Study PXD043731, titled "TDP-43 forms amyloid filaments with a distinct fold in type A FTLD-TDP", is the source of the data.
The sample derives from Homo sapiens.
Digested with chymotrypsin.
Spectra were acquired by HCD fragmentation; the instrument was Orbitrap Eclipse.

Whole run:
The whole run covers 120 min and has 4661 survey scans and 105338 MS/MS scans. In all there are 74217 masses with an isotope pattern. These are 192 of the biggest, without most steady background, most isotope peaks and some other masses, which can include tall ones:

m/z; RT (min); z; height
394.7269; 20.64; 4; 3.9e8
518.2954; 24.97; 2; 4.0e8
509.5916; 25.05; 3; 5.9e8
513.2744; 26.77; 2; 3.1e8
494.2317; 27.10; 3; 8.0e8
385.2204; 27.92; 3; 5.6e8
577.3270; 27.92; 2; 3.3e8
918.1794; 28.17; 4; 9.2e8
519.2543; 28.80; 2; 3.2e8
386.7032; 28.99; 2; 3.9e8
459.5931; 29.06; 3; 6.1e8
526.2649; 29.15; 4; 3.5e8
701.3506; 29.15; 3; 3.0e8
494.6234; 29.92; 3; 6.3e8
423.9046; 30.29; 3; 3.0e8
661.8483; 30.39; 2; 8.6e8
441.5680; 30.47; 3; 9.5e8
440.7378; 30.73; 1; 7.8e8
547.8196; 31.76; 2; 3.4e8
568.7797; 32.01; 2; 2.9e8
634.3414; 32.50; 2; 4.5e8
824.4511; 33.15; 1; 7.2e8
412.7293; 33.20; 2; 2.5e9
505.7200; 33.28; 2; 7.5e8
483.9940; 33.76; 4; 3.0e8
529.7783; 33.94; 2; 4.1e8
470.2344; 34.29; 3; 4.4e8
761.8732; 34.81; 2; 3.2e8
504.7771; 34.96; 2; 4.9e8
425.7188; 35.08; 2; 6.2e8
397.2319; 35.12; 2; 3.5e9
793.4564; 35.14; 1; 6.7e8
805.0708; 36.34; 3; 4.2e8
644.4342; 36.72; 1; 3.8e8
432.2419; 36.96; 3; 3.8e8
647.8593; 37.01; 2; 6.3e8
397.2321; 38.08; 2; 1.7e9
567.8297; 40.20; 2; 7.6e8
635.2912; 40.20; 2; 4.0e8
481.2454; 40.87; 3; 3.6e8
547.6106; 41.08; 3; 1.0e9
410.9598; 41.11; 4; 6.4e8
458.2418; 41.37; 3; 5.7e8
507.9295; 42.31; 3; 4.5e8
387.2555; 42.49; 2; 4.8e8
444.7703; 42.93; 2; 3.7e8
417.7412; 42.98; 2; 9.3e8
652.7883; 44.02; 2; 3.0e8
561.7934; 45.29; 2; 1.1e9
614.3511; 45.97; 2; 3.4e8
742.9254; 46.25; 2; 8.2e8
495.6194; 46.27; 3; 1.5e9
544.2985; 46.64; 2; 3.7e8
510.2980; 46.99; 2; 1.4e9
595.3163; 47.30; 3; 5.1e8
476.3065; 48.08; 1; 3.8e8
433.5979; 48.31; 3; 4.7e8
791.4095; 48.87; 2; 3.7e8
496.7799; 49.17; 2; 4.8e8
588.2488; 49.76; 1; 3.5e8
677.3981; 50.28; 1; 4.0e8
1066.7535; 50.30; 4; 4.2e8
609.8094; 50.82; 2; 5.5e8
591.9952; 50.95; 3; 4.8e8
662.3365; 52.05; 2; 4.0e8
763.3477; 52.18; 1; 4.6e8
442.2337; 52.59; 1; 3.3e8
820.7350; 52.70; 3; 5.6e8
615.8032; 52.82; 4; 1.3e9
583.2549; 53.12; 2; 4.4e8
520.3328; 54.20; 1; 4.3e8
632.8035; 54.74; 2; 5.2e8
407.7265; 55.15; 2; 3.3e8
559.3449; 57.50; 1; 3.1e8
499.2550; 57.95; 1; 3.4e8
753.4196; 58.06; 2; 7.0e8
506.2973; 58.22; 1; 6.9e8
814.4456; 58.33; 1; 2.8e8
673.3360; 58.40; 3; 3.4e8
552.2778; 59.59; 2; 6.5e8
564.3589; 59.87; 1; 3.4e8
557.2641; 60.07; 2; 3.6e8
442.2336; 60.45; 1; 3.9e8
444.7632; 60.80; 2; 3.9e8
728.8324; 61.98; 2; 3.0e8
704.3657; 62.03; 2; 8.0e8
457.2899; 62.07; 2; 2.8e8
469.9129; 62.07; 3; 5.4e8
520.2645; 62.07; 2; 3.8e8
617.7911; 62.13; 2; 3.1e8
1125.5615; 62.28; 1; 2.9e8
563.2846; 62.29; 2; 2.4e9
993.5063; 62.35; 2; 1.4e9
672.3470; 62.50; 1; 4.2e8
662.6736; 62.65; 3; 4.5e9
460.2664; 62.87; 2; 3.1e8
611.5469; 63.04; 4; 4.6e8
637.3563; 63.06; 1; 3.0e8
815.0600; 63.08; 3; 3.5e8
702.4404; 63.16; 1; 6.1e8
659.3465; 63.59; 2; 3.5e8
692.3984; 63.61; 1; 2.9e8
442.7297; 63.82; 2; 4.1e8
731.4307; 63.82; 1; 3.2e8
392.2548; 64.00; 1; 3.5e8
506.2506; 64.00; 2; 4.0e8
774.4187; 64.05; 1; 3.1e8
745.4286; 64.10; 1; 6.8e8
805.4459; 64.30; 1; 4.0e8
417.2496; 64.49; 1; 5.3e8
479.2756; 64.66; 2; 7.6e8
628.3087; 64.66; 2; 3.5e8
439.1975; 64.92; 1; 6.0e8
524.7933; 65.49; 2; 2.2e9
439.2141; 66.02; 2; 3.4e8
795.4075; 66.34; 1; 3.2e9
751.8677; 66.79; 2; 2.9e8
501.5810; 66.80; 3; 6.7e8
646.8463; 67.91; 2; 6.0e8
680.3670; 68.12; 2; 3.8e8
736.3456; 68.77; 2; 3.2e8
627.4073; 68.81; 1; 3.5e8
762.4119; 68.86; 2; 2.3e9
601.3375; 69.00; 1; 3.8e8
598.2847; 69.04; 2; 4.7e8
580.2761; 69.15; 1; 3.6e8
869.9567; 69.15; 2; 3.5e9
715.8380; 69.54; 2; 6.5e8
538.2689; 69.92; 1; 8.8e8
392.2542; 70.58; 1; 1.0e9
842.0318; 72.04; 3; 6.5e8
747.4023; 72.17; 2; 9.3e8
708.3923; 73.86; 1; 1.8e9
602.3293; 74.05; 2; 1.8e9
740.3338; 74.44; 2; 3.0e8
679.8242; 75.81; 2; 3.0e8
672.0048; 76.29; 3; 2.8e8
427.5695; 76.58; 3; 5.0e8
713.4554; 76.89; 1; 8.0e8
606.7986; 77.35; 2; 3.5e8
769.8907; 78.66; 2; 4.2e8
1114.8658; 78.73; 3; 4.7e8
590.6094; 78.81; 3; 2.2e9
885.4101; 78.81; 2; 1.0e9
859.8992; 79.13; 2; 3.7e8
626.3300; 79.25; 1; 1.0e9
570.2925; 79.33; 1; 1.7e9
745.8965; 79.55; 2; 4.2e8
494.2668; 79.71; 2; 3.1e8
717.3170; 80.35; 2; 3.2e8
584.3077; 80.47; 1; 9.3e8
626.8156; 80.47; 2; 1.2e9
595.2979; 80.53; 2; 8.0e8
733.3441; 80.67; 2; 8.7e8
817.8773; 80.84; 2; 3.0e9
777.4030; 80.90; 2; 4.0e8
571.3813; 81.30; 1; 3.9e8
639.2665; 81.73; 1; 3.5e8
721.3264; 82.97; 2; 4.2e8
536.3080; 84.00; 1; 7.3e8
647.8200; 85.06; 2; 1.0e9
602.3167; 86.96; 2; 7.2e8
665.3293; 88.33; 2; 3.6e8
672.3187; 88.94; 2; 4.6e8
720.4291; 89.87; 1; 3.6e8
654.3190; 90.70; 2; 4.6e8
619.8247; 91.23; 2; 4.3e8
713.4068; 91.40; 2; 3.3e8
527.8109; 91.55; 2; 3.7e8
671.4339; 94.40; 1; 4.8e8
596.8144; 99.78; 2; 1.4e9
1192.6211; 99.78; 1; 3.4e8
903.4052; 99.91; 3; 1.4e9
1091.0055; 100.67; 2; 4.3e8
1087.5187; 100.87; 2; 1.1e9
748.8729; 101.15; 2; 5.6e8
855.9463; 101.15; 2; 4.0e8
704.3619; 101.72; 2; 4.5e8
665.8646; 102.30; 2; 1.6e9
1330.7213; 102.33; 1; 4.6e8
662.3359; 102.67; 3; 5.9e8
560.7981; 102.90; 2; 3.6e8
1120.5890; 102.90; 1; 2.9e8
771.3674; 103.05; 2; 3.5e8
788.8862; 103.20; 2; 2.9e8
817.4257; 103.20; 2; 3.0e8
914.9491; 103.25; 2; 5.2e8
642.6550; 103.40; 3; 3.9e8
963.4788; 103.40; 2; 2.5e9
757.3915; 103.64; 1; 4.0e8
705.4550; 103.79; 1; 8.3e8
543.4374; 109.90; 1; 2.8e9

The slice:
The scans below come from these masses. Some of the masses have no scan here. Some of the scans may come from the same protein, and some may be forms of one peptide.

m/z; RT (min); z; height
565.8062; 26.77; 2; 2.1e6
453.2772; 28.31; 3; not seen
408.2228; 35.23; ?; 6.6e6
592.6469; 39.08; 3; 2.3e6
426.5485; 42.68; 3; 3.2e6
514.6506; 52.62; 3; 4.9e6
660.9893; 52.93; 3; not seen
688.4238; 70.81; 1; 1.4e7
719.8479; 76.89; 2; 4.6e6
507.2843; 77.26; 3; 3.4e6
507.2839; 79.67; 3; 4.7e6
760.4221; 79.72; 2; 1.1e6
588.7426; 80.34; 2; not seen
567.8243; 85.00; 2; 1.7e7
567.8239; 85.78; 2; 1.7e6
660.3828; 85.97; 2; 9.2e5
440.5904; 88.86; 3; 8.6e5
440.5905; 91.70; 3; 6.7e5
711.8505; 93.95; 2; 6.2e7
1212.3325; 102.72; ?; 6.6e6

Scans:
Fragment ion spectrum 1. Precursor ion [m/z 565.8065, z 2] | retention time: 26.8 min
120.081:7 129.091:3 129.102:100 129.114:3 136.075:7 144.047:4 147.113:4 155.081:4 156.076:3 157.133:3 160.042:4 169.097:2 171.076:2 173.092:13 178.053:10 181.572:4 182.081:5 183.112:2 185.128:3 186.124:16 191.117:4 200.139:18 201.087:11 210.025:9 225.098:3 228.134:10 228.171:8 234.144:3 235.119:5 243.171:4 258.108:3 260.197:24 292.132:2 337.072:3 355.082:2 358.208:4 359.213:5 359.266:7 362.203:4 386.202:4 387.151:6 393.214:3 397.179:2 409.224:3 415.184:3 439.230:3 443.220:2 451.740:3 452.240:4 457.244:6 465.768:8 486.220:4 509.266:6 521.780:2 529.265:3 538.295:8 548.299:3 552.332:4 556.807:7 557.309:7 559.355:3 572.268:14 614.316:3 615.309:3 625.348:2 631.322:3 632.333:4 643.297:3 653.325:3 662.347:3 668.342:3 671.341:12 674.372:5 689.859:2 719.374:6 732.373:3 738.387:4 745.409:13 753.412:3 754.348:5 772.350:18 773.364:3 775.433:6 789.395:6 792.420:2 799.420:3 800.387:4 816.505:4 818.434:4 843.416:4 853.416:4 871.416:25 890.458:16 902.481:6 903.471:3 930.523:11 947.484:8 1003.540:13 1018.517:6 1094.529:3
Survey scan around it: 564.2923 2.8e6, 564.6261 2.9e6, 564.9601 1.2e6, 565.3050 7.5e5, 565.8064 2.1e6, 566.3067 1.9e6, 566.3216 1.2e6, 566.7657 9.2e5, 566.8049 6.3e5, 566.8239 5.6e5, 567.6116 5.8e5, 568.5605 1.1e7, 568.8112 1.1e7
Peptide: AEGKADAEVKL
How sure: 99%
Protein: Ganglioside-induced differentiation-associated protein 1 (GDAP1, Q8TB36)
Fragment annotation:
173.092  a2
201.087  b2
243.171  y2-NH3
258.108  b3
260.197  y2
358.208  a4
359.266  y3
386.202  b4
387.151  internal ADAE
415.184  internal DAEV
439.230  b5-H2O
457.244  b5
465.768  y9(2+)
521.780  y10-NH3(2+)
556.807  precursor-H2O(2+)
557.309  precursor-H2O(2+) iso1
559.355  y5
572.268  b6
615.309  a7
643.297  b7
674.372  y6
745.409  y7
754.348  b8-H2O
772.350  b8
843.416  a9
853.416  b9-H2O
871.416  b9
930.523  y9

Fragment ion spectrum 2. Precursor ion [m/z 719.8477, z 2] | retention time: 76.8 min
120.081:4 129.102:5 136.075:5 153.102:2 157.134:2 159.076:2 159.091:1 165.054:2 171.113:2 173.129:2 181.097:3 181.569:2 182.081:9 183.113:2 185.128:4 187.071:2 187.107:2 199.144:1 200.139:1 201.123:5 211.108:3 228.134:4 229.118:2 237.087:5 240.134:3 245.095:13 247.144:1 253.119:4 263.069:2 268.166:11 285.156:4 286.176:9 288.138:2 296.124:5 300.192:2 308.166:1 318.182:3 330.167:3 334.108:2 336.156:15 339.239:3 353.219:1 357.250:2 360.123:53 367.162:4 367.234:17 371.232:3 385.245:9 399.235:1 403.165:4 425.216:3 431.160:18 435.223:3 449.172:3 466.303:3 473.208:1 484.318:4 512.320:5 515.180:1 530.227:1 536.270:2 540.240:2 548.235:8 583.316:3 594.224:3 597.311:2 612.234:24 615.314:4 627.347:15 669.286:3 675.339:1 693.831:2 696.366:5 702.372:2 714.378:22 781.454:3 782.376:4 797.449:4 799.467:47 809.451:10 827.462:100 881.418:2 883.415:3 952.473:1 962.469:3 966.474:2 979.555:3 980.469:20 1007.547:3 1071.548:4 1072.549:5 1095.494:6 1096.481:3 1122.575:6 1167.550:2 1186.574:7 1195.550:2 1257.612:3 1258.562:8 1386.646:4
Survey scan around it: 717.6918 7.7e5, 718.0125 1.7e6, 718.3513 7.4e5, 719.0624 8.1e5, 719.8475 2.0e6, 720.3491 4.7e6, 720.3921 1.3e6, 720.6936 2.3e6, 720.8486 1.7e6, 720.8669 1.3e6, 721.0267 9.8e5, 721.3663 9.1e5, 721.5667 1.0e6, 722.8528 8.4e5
Peptide: RELLDSLPM[+15.9949]DAY
How sure: 99%
Protein: Ganglioside-induced differentiation-associated protein 1 (GDAP1, Q8TB36)
Fragment annotation:
136.075  imm. Y
182.081  y1
253.119  y2
334.108  internal M[+15.9949]DA
360.123  internal PM[+15.9949]D
399.235  b3
431.160  internal PM[+15.9949]DA
473.208  internal LPM[+15.9949]D
512.320  b4
515.180  y4
548.235  y5-CH4SO
594.224  y5-H2O
612.234  y5
627.347  b5
696.366  b6-H2O
714.378  b6
799.467  a7
809.451  b7-H2O
827.462  b7
1007.547  b9-CH4SO
1071.548  b9
1072.549  b9 iso1
1122.575  b10-CH4SO
1186.574  b10
1257.612  b11

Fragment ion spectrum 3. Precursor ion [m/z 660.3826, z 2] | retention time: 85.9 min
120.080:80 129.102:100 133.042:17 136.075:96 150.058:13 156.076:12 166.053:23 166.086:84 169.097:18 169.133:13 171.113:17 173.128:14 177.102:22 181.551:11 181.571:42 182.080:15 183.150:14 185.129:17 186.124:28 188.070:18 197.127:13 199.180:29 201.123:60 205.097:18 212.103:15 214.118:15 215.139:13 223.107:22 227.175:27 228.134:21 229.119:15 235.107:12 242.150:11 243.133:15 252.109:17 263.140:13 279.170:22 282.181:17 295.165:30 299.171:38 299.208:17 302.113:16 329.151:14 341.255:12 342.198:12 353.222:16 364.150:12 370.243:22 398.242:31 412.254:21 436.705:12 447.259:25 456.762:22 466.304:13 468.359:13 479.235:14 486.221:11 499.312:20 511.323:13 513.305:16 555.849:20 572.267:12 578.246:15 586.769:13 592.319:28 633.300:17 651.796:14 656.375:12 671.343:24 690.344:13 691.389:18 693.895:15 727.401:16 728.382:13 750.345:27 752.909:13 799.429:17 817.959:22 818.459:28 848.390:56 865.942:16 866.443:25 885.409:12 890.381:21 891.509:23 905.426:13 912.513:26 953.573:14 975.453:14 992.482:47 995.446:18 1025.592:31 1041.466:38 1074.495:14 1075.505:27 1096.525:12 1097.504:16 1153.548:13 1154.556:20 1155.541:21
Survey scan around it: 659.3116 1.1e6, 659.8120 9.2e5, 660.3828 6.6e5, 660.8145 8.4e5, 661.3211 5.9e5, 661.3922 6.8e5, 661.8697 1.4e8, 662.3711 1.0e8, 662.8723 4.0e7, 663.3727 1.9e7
Peptide: GKADAEVKLILY
How sure: 85%
Other possibilities: anything else (confidence 15%)
Protein: Ganglioside-induced differentiation-associated protein 1 (GDAP1, Q8TB36)
Fragment annotation:
136.075  imm. Y
169.097  b2-NH3
182.080  y1
186.124  b2
295.165  y2
456.762  b9(2+)
513.305  b10(2+)
572.267  b6
671.343  b7
799.429  b8
912.513  b9
1025.592  b10

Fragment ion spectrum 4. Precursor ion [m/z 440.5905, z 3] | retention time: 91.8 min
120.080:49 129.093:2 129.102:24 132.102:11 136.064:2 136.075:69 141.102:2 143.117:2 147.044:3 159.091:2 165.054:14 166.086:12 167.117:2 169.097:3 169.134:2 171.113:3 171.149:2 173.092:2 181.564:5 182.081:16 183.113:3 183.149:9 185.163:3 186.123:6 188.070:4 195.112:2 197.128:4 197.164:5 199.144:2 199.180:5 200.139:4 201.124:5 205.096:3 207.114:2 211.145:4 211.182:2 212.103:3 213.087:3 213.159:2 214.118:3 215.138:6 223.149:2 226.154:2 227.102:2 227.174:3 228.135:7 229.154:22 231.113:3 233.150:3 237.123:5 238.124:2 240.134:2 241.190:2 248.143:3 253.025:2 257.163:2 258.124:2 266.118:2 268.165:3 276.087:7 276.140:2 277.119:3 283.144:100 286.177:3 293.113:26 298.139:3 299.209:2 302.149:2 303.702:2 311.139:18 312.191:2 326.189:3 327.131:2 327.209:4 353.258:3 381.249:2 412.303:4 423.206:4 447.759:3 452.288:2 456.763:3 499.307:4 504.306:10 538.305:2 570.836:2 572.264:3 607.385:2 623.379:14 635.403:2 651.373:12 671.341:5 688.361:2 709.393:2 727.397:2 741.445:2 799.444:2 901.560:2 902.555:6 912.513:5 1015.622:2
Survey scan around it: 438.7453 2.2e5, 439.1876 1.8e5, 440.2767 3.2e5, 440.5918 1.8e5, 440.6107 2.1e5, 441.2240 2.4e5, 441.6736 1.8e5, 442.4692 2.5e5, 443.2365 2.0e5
Same neutral mass as scan 3, in a different charge state, but 6 min later. Shared peaks include that scan's b2, b6, b7, b8, b9, b9(2+) and y1.
Peptide: GKADAEVKLILY
How sure: 99%
Protein: Ganglioside-induced differentiation-associated protein 1 (GDAP1, Q8TB36)
Fragment annotation:
120.080  b3-H2O(2+)
136.075  imm. Y
169.097  b2-NH3
182.081  y1
186.123  b2
240.134  b3-NH3
257.163  b3
447.759  b9-H2O(2+)
456.763  b9(2+)
504.306  b10-H2O(2+)
572.264  b6
671.341  b7
799.444  b8
912.513  b9

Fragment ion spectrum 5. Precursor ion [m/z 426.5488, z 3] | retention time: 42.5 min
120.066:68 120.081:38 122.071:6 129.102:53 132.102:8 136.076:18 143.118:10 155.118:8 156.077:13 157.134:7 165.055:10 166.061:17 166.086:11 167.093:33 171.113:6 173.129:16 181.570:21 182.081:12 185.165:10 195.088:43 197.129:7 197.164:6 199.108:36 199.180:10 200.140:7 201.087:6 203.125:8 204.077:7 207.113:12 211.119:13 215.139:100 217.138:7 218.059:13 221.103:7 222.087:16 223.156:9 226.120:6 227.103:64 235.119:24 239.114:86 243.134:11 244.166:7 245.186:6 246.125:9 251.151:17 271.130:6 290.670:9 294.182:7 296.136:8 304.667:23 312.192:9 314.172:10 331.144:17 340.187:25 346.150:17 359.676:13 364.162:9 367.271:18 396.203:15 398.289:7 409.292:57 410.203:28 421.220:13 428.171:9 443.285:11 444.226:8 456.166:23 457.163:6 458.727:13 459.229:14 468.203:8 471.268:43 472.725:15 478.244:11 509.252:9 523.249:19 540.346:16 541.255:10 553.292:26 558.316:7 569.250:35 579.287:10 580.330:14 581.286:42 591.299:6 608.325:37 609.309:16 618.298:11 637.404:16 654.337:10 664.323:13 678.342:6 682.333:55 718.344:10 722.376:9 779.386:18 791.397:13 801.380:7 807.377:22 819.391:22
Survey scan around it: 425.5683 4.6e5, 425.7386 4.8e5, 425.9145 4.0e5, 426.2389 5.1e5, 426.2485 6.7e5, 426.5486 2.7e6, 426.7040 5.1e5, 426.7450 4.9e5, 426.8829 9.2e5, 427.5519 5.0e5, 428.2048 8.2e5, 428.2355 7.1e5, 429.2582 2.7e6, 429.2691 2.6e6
Peptide: THGC[+57.0215]ILHPELT
How sure: 99%
Protein: Ganglioside-induced differentiation-associated protein 1 (GDAP1, Q8TB36) (or a close relative)
Fragment annotation:
120.066  y1
211.119  a2
215.139  y2-H2O
221.103  b2-H2O
239.114  b2
296.136  b3
331.144  internal GC[+57.0215]I
340.187  internal PEL
346.150  internal HPE-H2O
364.162  internal HPE
410.203  b7(2+)
428.171  a4
444.226  internal GC[+57.0215]IL
456.166  b4
458.727  b8(2+)
459.229  b8(2+) iso1
468.203  internal HGC[+57.0215]I
523.249  b9(2+)
541.255  a5
569.250  b5
654.337  a6
664.323  b6-H2O
682.333  b6
791.397  a7
801.380  b7-H2O
819.391  b7

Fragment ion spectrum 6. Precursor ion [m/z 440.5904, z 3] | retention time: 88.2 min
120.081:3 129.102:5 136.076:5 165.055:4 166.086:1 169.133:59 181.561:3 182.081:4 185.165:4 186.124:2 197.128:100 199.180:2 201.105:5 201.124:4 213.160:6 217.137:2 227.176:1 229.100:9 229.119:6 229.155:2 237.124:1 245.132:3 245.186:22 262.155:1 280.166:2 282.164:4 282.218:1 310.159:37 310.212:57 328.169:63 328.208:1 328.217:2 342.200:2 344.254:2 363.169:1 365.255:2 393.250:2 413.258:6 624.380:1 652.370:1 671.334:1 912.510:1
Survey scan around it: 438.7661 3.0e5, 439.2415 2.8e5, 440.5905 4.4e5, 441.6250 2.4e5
Same precursor as scan 4, but 4 min earlier. The peaks in common include that scan's b2, b7, b9 and y1.
Peptide: GKADAEVKLILY
How sure: 65%
Other possibilities: anything else (confidence 35%)
Protein: Ganglioside-induced differentiation-associated protein 1 (GDAP1, Q8TB36), if the peptide is right
Fragment annotation:
120.081  b3-H2O(2+)
136.076  imm. Y
182.081  y1
186.124  b2
671.334  b7
912.510  b9

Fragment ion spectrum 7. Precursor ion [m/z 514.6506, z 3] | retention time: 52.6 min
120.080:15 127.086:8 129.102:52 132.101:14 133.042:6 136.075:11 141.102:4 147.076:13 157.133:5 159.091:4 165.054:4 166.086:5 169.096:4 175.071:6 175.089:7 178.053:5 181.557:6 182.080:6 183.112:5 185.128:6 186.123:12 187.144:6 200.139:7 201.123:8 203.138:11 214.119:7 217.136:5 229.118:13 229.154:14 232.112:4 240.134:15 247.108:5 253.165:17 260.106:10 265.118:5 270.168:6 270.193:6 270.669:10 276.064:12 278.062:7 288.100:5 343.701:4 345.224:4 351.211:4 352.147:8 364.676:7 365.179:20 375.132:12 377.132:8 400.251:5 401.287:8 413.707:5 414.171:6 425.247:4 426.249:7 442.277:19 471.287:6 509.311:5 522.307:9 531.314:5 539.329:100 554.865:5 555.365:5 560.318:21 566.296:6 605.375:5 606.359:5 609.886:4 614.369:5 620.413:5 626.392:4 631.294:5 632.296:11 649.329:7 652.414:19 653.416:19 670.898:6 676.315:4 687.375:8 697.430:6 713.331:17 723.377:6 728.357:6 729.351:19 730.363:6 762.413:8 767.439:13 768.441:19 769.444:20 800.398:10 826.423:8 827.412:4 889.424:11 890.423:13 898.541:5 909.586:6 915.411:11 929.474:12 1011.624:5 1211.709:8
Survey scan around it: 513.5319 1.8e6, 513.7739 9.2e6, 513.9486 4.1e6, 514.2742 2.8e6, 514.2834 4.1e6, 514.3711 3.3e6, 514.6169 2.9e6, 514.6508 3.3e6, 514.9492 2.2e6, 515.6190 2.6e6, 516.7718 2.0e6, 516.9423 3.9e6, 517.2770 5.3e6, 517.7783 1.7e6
Peptide: SSQKVRLVIAEKAL
How sure: 90%
Protein: Ganglioside-induced differentiation-associated protein 1 (GDAP1, Q8TB36)
Fragment annotation:
132.101  y1
147.076  a2
175.071  b2
185.128  y2-H2O
203.138  y2
343.701  b6(2+)
531.314  y5
606.359  b11(2+)
620.413  y11(2+)
626.392  y6-H2O
898.541  b8
1011.624  b9
1211.709  b11

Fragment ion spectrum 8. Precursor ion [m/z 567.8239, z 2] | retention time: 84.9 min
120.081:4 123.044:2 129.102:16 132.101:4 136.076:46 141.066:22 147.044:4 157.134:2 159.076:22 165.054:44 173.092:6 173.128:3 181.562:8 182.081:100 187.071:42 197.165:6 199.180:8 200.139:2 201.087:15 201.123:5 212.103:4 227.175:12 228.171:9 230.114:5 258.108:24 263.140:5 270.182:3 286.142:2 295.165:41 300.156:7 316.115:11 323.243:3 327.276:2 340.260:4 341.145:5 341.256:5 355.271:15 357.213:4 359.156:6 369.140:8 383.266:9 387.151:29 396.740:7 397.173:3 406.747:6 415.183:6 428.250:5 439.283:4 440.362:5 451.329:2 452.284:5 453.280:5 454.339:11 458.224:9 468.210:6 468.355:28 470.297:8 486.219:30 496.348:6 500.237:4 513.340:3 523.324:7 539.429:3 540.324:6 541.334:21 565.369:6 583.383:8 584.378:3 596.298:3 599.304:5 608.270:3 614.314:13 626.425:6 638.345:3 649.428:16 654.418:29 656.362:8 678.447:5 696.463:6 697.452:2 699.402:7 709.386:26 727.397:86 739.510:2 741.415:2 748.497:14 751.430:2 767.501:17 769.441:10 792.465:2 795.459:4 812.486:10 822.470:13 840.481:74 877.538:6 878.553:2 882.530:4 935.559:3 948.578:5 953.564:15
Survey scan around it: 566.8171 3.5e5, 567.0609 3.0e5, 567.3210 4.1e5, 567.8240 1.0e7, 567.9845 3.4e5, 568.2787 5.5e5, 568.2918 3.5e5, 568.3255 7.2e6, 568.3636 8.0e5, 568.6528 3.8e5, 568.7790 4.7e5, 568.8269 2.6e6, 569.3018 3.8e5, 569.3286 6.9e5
Relative to scan 4, this peptide measures about 185.12 Da lighter. The peaks in common include scan 4's y1. Shifted by that mass: that scan's b6 to 387.151 (b4 here), b7 to 486.219 (b5 here), b8 to 614.314 (b6 here), b9 to 727.397 (b7 here).
Peptide: ADAEVKLILY
How sure: 99%
Protein: Ganglioside-induced differentiation-associated protein 1 (GDAP1, Q8TB36)
Fragment annotation:
136.076  imm. Y
159.076  a2
173.092  internal AE-CO
182.081  y1
187.071  b2
199.180  internal LI-CO
201.087  internal AE
227.175  internal LI
228.171  internal VK
230.114  a3
258.108  b3
295.165  y2
300.156  internal AEV
316.115  internal DAE
340.260  internal LIL
341.256  internal VKL
355.271  internal KLI
357.213  internal EVK
359.156  a4
369.140  b4-H2O
387.151  b4
415.183  internal DAEV
428.250  internal AEVK
454.339  internal VKLI
458.224  a5
468.210  b5-H2O
468.355  internal KLIL
470.297  internal EVKL
486.219  b5
596.298  b6-H2O
614.314  b6
649.428  y5
699.402  a7
709.386  b7-H2O
727.397  b7
748.497  y6
812.486  a8
822.470  b8-H2O
840.481  b8
877.538  y7
935.559  b9-H2O
948.578  y8
953.564  b9

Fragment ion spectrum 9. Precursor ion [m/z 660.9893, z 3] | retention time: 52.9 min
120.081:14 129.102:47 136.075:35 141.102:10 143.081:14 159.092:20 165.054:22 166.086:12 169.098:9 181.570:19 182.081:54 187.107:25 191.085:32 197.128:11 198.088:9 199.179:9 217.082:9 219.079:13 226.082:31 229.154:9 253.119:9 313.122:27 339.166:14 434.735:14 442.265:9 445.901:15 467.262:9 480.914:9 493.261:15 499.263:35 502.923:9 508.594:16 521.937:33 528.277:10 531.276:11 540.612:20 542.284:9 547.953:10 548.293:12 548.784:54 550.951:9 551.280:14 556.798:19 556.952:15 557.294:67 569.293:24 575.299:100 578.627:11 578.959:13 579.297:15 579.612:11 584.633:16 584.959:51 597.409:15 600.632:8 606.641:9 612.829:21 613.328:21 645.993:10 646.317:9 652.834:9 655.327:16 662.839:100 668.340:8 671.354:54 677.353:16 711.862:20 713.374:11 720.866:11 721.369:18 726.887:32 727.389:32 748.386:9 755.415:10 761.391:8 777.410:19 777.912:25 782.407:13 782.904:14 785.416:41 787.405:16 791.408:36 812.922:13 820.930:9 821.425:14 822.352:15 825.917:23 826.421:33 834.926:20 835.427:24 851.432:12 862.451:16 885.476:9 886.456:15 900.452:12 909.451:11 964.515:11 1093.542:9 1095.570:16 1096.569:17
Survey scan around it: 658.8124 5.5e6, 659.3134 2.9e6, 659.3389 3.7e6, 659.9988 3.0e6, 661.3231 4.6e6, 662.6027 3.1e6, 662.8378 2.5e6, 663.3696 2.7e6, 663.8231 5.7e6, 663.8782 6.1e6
Peptide: LDERTPRLMPDKESMY
How sure: 90%
Protein: Ganglioside-induced differentiation-associated protein 1 (GDAP1, Q8TB36)
Fragment annotation:
136.075  imm. Y
182.081  y1
313.122  y2
434.735  b7(2+)
548.293  b9-NH3(2+)
556.798  b9(2+)
662.839  b11(2+)
726.887  b12(2+)
727.389  b12(2+) iso1
782.407  b13-H2O(2+)
782.904  b13-NH3(2+)
791.408  b13(2+)
825.917  b14-H2O(2+)
826.421  b14-NH3(2+)
834.926  b14(2+)
835.427  b14(2+) iso1
851.432  b7-NH3
900.452  b15(2+)
964.515  b8-NH3
1095.570  b9-NH3
1096.569  b9-NH3 iso1

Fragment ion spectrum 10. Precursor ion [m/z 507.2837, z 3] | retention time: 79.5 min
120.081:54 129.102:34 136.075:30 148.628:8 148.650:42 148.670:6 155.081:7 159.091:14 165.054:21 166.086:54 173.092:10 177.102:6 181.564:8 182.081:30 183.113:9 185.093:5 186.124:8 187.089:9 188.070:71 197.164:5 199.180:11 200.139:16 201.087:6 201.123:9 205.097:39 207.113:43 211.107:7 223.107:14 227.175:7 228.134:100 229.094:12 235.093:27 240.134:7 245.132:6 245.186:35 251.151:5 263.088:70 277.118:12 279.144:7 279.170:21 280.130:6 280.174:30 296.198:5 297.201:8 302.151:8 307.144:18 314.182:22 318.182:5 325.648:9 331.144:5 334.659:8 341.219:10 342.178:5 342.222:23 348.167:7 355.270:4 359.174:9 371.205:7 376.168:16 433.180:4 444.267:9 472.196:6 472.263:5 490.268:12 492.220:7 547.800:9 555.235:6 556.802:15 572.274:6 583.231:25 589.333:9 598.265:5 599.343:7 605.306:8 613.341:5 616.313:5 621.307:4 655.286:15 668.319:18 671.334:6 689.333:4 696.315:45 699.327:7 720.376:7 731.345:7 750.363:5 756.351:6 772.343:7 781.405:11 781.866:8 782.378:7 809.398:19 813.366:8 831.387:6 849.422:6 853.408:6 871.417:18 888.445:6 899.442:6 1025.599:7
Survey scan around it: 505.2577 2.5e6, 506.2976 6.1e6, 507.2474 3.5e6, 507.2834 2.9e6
Relative to scan 3, the neutral mass is about 200.08 Da heavier. Shared peaks include that scan's y1. Shifted by that mass, divided by the ion's charge: scan 3's b6 to 772.343 (b8 here), b7 to 871.417 (b9 here), b9(2+) to 556.802 (b11(2+) here), b10(2+) to 613.341 (b12(2+) here).
Peptide: AEGKADAEVKLILY
How sure: 90%
Protein: Ganglioside-induced differentiation-associated protein 1 (GDAP1, Q8TB36)
Fragment annotation:
136.075  imm. Y
173.092  a2
182.081  y1
185.093  b4-NH3(2+)
201.087  b2
547.800  b11-H2O(2+)
555.235  b6-NH3
556.802  b11(2+)
572.274  b6
613.341  b12(2+)
772.343  b8
853.408  b9-H2O
871.417  b9

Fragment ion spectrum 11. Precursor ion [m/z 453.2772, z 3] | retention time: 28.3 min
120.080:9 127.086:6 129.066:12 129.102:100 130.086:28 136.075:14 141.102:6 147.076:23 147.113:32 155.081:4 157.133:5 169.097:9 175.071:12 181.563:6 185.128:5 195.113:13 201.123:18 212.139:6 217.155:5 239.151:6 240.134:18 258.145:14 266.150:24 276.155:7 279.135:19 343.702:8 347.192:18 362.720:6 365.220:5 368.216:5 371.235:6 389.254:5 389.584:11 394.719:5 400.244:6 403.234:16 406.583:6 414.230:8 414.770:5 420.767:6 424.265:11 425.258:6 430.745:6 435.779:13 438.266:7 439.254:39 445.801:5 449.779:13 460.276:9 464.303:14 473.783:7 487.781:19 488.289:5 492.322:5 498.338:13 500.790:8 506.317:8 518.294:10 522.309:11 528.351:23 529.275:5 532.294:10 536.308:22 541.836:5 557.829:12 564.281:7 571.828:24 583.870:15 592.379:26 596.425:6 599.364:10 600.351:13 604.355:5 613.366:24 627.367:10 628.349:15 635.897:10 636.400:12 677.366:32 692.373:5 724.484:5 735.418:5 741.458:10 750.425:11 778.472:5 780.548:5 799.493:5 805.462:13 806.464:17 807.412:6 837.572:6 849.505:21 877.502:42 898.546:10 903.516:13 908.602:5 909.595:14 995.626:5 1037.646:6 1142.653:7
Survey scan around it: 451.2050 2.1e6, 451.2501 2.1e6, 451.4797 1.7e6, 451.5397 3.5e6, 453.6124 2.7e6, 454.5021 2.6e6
Relative to scan 7, the neutral mass is about 184.12 Da lighter. Recurring here: that scan's b2, b6(2+) and b8. Moved by the same mass, divided by the ion's charge: scan 7's y5 to 347.192 (y3 here), y11(2+) to 528.351 (y9(2+) here).
Peptide: SSQKVRLVIAEK
How sure: 99%
Protein: Ganglioside-induced differentiation-associated protein 1 (GDAP1, Q8TB36) (or a close relative)
Fragment annotation:
129.102  y1-H2O
130.086  y1-NH3
147.076  a2
147.113  y1
175.071  b2
258.145  y2-H2O
276.155  y2
343.702  b6(2+)
347.192  y3
400.244  b7(2+)
414.770  y7(2+)
424.265  y11(3+)
449.779  b8(2+)
460.276  y4
464.303  y8(2+)
506.317  b9(2+)
528.351  y9(2+)
541.836  b10(2+)
583.870  y10-NH3(2+)
592.379  y10(2+)
635.897  y11(2+)
636.400  y11(2+) iso1
898.546  b8
909.595  y8-H2O

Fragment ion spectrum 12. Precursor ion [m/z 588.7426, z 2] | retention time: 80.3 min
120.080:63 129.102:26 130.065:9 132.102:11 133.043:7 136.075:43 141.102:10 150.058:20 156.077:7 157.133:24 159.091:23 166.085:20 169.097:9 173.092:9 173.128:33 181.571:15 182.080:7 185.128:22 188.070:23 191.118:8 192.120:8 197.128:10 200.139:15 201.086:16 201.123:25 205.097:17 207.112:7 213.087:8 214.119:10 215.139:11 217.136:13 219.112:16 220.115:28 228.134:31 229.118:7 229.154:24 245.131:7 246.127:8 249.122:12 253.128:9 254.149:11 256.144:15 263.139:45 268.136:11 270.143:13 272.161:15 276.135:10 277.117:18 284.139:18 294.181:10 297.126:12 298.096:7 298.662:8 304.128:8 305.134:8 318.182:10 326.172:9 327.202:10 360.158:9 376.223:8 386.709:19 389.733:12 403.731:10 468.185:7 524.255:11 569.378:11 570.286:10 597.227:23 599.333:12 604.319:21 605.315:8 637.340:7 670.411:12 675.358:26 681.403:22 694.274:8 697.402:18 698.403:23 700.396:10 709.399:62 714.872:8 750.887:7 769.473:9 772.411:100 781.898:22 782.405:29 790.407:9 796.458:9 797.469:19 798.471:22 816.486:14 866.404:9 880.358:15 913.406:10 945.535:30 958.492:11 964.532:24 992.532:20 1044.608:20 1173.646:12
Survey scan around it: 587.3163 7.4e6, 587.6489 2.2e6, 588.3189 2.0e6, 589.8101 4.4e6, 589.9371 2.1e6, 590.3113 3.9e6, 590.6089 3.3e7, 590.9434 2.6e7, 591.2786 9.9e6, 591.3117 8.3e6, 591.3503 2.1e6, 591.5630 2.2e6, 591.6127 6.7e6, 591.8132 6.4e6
Peptide: SEHNEPWFM
How sure: 80%
Other possibilities: anything else (confidence 20%)
Protein: Ganglioside-induced differentiation-associated protein 1 (GDAP1, Q8TB36), if the peptide is right
Fragment annotation:
120.080  imm. F
150.058  y1
159.091  imm. W
297.126  y2
468.185  b4
597.227  b5
694.274  b6
880.358  b7

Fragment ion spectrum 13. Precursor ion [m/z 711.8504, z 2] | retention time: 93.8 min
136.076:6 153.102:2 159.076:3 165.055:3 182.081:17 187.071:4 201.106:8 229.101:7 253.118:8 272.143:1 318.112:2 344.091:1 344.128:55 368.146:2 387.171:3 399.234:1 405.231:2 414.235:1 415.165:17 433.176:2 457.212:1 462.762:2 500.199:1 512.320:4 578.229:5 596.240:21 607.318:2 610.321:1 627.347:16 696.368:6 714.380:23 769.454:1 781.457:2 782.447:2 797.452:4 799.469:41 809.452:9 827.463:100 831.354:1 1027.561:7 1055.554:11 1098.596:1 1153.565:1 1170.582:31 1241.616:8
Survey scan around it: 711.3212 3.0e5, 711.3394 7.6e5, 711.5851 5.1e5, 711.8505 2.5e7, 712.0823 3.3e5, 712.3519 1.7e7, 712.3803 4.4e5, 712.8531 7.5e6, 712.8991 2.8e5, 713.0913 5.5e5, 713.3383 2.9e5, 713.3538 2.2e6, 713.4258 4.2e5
Compared with scan 2, the neutral mass is about 15.99 Da lighter. The peaks in common include scan 2's b3, b4, b5, b6, b7, y1 and y2. Moved by the same mass: scan 2's b9 to 1055.554, b10 to 1170.582, b11 to 1241.616, y5 to 596.240.
Peptide: RELLDSLPMDAY
How sure: 99%
Protein: Ganglioside-induced differentiation-associated protein 1 (GDAP1, Q8TB36)
Fragment annotation:
136.076  imm. Y
159.076  internal DA-CO
182.081  y1
187.071  internal DA
201.106  internal PM-CO
229.101  internal PM
253.118  y2
318.112  internal MDA
344.128  internal PMD
368.146  y3
399.234  b3
405.231  b7-H2O(2+)
414.235  b7(2+)
415.165  internal PMDA
457.212  internal LPMD
462.762  b8(2+)
512.320  b4
578.229  y5-H2O
596.240  y5
610.321  b5-NH3
627.347  b5
696.368  b6-H2O
714.380  b6
799.469  a7
809.452  b7-H2O
827.463  b7
1027.561  a9
1055.554  b9
1153.565  b10-NH3
1170.582  b10
1241.616  b11

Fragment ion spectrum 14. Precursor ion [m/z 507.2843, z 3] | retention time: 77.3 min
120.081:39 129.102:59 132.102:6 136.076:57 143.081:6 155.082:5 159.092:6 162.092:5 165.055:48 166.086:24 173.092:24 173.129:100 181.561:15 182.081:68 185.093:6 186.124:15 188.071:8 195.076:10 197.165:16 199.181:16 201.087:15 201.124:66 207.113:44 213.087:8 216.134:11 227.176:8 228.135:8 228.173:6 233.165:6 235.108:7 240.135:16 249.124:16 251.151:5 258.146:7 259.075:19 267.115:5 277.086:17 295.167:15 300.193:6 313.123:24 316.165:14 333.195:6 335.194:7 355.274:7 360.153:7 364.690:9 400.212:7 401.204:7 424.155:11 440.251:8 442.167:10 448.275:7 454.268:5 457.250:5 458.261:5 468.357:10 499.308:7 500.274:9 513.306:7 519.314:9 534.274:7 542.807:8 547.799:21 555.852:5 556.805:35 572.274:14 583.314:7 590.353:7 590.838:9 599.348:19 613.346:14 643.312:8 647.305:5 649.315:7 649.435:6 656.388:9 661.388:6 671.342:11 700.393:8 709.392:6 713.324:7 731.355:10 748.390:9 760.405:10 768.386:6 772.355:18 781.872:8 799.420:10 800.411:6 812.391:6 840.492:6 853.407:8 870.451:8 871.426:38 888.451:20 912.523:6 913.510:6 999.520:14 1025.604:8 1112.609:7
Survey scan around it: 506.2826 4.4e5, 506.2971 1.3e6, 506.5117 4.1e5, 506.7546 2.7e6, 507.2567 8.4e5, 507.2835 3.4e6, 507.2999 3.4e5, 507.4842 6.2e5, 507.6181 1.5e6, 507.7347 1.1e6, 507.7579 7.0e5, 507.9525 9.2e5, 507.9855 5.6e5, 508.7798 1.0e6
Same precursor as scan 10, but 2 min earlier. The peaks in common include scan 10's b2, b6, b8, b9, b11(2+), b12(2+) and y1.
Peptide: AEGKADAEVKLILY
How sure: 99%
Protein: Ganglioside-induced differentiation-associated protein 1 (GDAP1, Q8TB36)
Fragment annotation:
136.076  imm. Y
173.092  a2
182.081  y1
185.093  b4-NH3(2+)
201.087  b2
295.167  y2
355.274  internal KLI
457.250  b5
468.357  internal KLIL
547.799  b11-H2O(2+)
556.805  b11(2+)
572.274  b6
613.346  b12(2+)
643.312  b7
649.435  y5
661.388  b13-NH3(2+)
772.355  b8
853.407  b9-H2O
871.426  b9
999.520  b10
1112.609  b11

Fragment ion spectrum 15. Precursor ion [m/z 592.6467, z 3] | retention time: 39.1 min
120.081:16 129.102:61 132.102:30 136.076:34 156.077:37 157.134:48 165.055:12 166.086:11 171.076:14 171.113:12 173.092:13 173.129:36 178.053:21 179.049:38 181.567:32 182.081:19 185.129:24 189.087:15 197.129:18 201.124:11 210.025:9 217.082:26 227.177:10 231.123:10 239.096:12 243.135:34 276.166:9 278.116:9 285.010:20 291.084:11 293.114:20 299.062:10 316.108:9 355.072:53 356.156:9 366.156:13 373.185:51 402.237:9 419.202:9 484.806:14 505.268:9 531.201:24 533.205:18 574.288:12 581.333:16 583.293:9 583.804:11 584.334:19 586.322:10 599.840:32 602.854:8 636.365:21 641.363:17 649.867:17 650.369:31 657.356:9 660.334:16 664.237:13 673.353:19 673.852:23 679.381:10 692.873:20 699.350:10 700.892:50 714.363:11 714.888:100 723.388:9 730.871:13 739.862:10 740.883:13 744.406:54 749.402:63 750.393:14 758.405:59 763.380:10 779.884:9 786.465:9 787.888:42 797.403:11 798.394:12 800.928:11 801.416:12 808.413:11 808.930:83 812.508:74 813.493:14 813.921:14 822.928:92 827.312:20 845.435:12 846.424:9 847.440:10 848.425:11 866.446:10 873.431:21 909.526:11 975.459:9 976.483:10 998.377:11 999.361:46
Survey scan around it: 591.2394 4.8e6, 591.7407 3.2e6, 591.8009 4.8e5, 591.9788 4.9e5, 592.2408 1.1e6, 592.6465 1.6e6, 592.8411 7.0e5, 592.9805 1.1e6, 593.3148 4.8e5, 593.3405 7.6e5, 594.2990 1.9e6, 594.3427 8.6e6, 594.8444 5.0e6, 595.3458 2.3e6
Peptide: ATTRIRSQIGNTESEL
How sure: 99%
Protein: Ganglioside-induced differentiation-associated protein 1 (GDAP1, Q8TB36)
Fragment annotation:
132.102  y1
173.092  b2
243.135  y2-H2O
599.840  b11(2+)
641.363  b12-H2O(2+)
650.369  b12(2+)
673.852  y12(2+)
714.888  b13(2+)
749.402  b14-H2O(2+)
758.405  b14(2+)
786.465  b7
813.921  b15-H2O(2+)
822.928  b15(2+)

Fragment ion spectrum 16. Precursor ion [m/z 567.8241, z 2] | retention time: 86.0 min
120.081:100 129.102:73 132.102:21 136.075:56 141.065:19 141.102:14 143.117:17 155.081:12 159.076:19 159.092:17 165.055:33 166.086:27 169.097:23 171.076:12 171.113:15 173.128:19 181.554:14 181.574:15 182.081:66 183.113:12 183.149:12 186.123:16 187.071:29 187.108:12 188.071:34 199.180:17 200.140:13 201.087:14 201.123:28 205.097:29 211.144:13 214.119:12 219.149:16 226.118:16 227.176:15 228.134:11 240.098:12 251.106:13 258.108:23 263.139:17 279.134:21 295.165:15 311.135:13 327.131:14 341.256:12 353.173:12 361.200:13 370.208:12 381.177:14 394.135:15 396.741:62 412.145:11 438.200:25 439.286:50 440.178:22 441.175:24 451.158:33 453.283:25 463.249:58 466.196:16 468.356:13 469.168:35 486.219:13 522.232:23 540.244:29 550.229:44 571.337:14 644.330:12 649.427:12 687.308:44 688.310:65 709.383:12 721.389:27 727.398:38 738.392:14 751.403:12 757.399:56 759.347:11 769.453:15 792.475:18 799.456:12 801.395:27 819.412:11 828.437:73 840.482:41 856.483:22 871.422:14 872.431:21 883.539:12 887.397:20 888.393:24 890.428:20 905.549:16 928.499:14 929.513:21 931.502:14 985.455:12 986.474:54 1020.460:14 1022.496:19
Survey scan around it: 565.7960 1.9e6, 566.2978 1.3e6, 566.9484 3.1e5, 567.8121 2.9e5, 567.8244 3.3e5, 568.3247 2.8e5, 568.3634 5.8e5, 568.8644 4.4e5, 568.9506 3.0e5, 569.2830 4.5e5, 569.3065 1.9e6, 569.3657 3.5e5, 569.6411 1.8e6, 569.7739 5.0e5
Same precursor as scan 8. The peaks in common include that scan's b2, b3, b5, b7, b8, y1, y2 and y5.
Peptide: ADAEVKLILY
How sure: 90%
Protein: Ganglioside-induced differentiation-associated protein 1 (GDAP1, Q8TB36)
Fragment annotation:
136.075  imm. Y
159.076  a2
182.081  y1
187.071  b2
240.098  b3-H2O
258.108  b3
295.165  y2
486.219  b5
649.427  y5
709.383  b7-H2O
727.398  b7
840.482  b8

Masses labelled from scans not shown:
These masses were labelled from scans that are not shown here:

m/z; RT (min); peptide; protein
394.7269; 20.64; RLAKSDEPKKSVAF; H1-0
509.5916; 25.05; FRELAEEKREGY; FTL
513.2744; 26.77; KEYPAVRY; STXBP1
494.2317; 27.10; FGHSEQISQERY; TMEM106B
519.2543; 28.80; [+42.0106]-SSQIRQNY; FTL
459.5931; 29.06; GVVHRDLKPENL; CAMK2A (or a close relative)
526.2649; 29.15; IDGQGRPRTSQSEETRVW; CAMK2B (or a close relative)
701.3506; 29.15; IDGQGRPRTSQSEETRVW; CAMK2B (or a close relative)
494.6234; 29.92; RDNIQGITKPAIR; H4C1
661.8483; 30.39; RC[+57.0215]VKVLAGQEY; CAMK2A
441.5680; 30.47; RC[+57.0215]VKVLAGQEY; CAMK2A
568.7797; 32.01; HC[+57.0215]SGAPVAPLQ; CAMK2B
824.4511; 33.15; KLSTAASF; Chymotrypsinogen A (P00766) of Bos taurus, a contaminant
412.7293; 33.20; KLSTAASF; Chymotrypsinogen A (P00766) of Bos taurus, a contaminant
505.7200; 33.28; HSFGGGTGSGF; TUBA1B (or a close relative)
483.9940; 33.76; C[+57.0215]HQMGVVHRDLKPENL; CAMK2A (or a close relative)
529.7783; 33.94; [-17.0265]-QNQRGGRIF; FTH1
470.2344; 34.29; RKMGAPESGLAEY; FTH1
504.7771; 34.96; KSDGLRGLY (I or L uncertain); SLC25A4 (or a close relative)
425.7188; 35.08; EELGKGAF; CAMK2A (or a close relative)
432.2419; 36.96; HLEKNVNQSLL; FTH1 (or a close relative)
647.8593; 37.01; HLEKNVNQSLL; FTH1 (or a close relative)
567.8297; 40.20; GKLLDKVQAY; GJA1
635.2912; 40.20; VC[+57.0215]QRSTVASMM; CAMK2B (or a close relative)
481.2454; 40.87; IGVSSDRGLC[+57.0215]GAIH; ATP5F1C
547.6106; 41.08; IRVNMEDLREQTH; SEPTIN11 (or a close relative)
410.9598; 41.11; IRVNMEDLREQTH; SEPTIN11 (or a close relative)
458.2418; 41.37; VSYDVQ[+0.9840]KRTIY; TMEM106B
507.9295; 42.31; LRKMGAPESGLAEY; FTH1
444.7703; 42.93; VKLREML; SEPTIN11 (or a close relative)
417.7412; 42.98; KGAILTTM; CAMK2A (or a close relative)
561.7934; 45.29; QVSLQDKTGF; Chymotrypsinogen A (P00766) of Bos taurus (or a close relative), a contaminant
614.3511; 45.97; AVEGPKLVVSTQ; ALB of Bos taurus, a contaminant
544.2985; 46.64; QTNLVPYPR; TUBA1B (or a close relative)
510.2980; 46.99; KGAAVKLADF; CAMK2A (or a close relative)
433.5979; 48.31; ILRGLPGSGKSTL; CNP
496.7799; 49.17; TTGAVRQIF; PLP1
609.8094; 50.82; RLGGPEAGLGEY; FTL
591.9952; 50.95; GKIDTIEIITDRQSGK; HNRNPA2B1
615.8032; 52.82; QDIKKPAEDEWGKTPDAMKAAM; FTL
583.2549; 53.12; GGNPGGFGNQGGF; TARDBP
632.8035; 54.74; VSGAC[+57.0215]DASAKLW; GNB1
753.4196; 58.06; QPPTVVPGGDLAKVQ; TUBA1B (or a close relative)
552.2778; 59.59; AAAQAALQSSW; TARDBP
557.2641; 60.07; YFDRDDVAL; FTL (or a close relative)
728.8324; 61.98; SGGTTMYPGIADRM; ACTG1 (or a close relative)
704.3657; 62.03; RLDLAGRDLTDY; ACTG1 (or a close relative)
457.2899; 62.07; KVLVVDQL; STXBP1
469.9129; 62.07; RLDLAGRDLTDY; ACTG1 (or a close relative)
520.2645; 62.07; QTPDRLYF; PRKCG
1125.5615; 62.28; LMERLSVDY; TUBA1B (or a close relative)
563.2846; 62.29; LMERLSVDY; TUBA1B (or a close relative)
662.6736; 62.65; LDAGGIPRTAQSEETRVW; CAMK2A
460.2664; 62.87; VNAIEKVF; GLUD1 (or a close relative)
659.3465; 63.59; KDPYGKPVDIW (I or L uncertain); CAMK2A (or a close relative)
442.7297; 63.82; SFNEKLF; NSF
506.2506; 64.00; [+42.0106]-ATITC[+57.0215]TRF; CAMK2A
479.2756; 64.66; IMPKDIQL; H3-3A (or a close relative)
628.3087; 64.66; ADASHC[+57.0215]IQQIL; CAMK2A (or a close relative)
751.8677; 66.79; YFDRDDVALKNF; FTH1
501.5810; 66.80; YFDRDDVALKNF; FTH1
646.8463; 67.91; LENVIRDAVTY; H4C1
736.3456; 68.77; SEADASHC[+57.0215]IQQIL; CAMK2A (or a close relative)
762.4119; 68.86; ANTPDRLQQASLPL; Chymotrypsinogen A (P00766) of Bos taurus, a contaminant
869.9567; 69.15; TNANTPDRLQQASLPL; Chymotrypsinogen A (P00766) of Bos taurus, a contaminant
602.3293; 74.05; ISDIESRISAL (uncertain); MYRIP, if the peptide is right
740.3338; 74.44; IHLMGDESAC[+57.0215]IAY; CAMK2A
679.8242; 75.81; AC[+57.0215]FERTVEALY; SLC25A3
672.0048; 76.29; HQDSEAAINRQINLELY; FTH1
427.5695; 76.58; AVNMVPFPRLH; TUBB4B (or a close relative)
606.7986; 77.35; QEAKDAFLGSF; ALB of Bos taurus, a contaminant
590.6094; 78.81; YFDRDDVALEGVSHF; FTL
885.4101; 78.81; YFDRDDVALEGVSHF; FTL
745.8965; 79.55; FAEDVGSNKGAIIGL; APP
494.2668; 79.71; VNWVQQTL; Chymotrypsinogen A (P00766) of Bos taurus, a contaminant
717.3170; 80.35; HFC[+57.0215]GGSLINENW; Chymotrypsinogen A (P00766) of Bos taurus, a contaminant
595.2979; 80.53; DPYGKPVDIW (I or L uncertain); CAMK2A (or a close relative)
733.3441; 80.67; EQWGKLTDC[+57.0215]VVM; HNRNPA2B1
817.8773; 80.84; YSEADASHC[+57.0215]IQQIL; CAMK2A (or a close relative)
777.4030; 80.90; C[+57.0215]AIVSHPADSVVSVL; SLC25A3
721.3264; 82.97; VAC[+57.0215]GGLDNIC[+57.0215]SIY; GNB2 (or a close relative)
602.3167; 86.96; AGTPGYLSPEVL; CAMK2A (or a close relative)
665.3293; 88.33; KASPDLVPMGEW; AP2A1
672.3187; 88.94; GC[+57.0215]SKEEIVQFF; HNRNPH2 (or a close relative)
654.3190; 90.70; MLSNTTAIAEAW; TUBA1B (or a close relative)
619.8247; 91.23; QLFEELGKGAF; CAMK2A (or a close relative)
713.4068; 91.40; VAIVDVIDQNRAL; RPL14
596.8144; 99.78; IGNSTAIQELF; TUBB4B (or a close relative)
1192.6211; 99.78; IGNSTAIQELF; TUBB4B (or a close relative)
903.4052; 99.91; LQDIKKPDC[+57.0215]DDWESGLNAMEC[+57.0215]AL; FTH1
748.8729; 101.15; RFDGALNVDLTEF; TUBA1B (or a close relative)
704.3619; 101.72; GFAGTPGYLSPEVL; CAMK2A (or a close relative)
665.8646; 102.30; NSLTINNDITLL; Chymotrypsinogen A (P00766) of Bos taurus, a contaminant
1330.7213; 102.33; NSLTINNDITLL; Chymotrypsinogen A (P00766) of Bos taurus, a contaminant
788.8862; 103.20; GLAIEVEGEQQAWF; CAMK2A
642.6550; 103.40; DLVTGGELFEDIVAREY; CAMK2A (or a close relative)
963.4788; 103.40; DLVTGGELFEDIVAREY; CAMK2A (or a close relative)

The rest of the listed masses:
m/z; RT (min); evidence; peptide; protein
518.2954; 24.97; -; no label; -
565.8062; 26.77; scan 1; AEGKADAEVKL; GDAP1
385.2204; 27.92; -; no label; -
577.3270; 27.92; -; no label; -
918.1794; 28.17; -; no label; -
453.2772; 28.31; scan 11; SSQKVRLVIAEK; GDAP1 (or a close relative)
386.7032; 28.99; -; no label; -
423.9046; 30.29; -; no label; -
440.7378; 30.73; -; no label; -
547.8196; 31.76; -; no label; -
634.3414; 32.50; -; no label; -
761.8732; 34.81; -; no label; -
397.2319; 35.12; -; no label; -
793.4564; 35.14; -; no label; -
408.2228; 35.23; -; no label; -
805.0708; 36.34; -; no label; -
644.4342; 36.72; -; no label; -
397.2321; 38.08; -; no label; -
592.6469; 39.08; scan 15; ATTRIRSQIGNTESEL; GDAP1
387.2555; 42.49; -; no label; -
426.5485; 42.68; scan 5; THGC[+57.0215]ILHPELT; GDAP1 (or a close relative)
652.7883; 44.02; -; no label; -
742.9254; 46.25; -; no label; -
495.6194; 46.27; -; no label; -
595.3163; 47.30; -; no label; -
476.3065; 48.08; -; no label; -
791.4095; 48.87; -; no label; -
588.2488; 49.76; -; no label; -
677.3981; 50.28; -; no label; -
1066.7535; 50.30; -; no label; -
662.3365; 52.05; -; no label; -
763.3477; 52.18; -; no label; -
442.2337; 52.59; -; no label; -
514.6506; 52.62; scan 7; SSQKVRLVIAEKAL; GDAP1
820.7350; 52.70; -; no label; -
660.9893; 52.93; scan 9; LDERTPRLMPDKESMY; GDAP1
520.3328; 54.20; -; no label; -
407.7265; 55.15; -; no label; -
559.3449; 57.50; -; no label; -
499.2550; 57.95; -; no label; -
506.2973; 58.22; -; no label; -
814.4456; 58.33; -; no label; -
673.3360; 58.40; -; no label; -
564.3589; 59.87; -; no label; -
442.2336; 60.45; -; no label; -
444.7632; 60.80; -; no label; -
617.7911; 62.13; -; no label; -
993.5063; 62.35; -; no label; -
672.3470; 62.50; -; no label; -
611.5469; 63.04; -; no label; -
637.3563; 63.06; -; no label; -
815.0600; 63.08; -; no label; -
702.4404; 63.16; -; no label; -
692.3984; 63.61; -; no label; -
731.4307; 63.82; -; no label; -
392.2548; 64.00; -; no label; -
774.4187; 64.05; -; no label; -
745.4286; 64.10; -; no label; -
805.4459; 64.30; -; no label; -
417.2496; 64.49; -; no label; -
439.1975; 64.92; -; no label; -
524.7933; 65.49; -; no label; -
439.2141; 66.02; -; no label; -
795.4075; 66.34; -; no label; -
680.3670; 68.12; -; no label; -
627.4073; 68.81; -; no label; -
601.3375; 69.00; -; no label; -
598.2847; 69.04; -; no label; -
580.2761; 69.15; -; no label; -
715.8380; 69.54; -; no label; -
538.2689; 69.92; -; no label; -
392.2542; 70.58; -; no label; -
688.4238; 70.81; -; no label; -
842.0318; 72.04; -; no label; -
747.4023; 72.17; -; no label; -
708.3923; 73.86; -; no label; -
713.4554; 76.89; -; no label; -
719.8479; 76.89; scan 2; RELLDSLPM[+15.9949]DAY; GDAP1
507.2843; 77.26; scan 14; AEGKADAEVKLILY; GDAP1
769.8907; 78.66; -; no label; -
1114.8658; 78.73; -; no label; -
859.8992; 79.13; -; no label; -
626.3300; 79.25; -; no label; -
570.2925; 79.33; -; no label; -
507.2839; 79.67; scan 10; AEGKADAEVKLILY; GDAP1
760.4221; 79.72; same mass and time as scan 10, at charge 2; AEGKADAEVKLILY; GDAP1
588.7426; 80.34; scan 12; SEHNEPWFM (uncertain); GDAP1, if the peptide is right
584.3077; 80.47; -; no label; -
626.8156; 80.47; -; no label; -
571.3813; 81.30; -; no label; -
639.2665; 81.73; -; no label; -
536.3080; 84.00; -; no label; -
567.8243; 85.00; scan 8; ADAEVKLILY; GDAP1
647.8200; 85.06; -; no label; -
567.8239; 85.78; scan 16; ADAEVKLILY; GDAP1
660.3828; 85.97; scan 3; GKADAEVKLILY; GDAP1
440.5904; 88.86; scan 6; GKADAEVKLILY (uncertain); GDAP1, if the peptide is right
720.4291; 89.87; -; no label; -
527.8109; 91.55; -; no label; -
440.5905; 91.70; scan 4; GKADAEVKLILY; GDAP1
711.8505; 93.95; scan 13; RELLDSLPMDAY; GDAP1
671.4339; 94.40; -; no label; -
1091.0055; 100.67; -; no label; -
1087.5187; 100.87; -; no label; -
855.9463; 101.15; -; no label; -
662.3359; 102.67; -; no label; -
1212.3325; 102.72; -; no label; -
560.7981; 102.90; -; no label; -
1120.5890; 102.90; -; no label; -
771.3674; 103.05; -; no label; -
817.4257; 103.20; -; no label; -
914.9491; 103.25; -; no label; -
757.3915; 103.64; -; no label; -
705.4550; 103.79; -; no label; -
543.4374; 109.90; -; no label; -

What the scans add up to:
- Scans 1, 2, 3, 4, 5, 7, 8, 9, 10, 11, 13, 14, 15 and 16: 10 peptides of Ganglioside-induced differentiation-associated protein 1 (GDAP1, Q8TB36). These scans cover residues 16-29, 36-49, 102-117, 125-147 and 156-171 of its 358 residues. 2 of the peptides could also come from a close relative. Scans 6 and 12 may belong here too.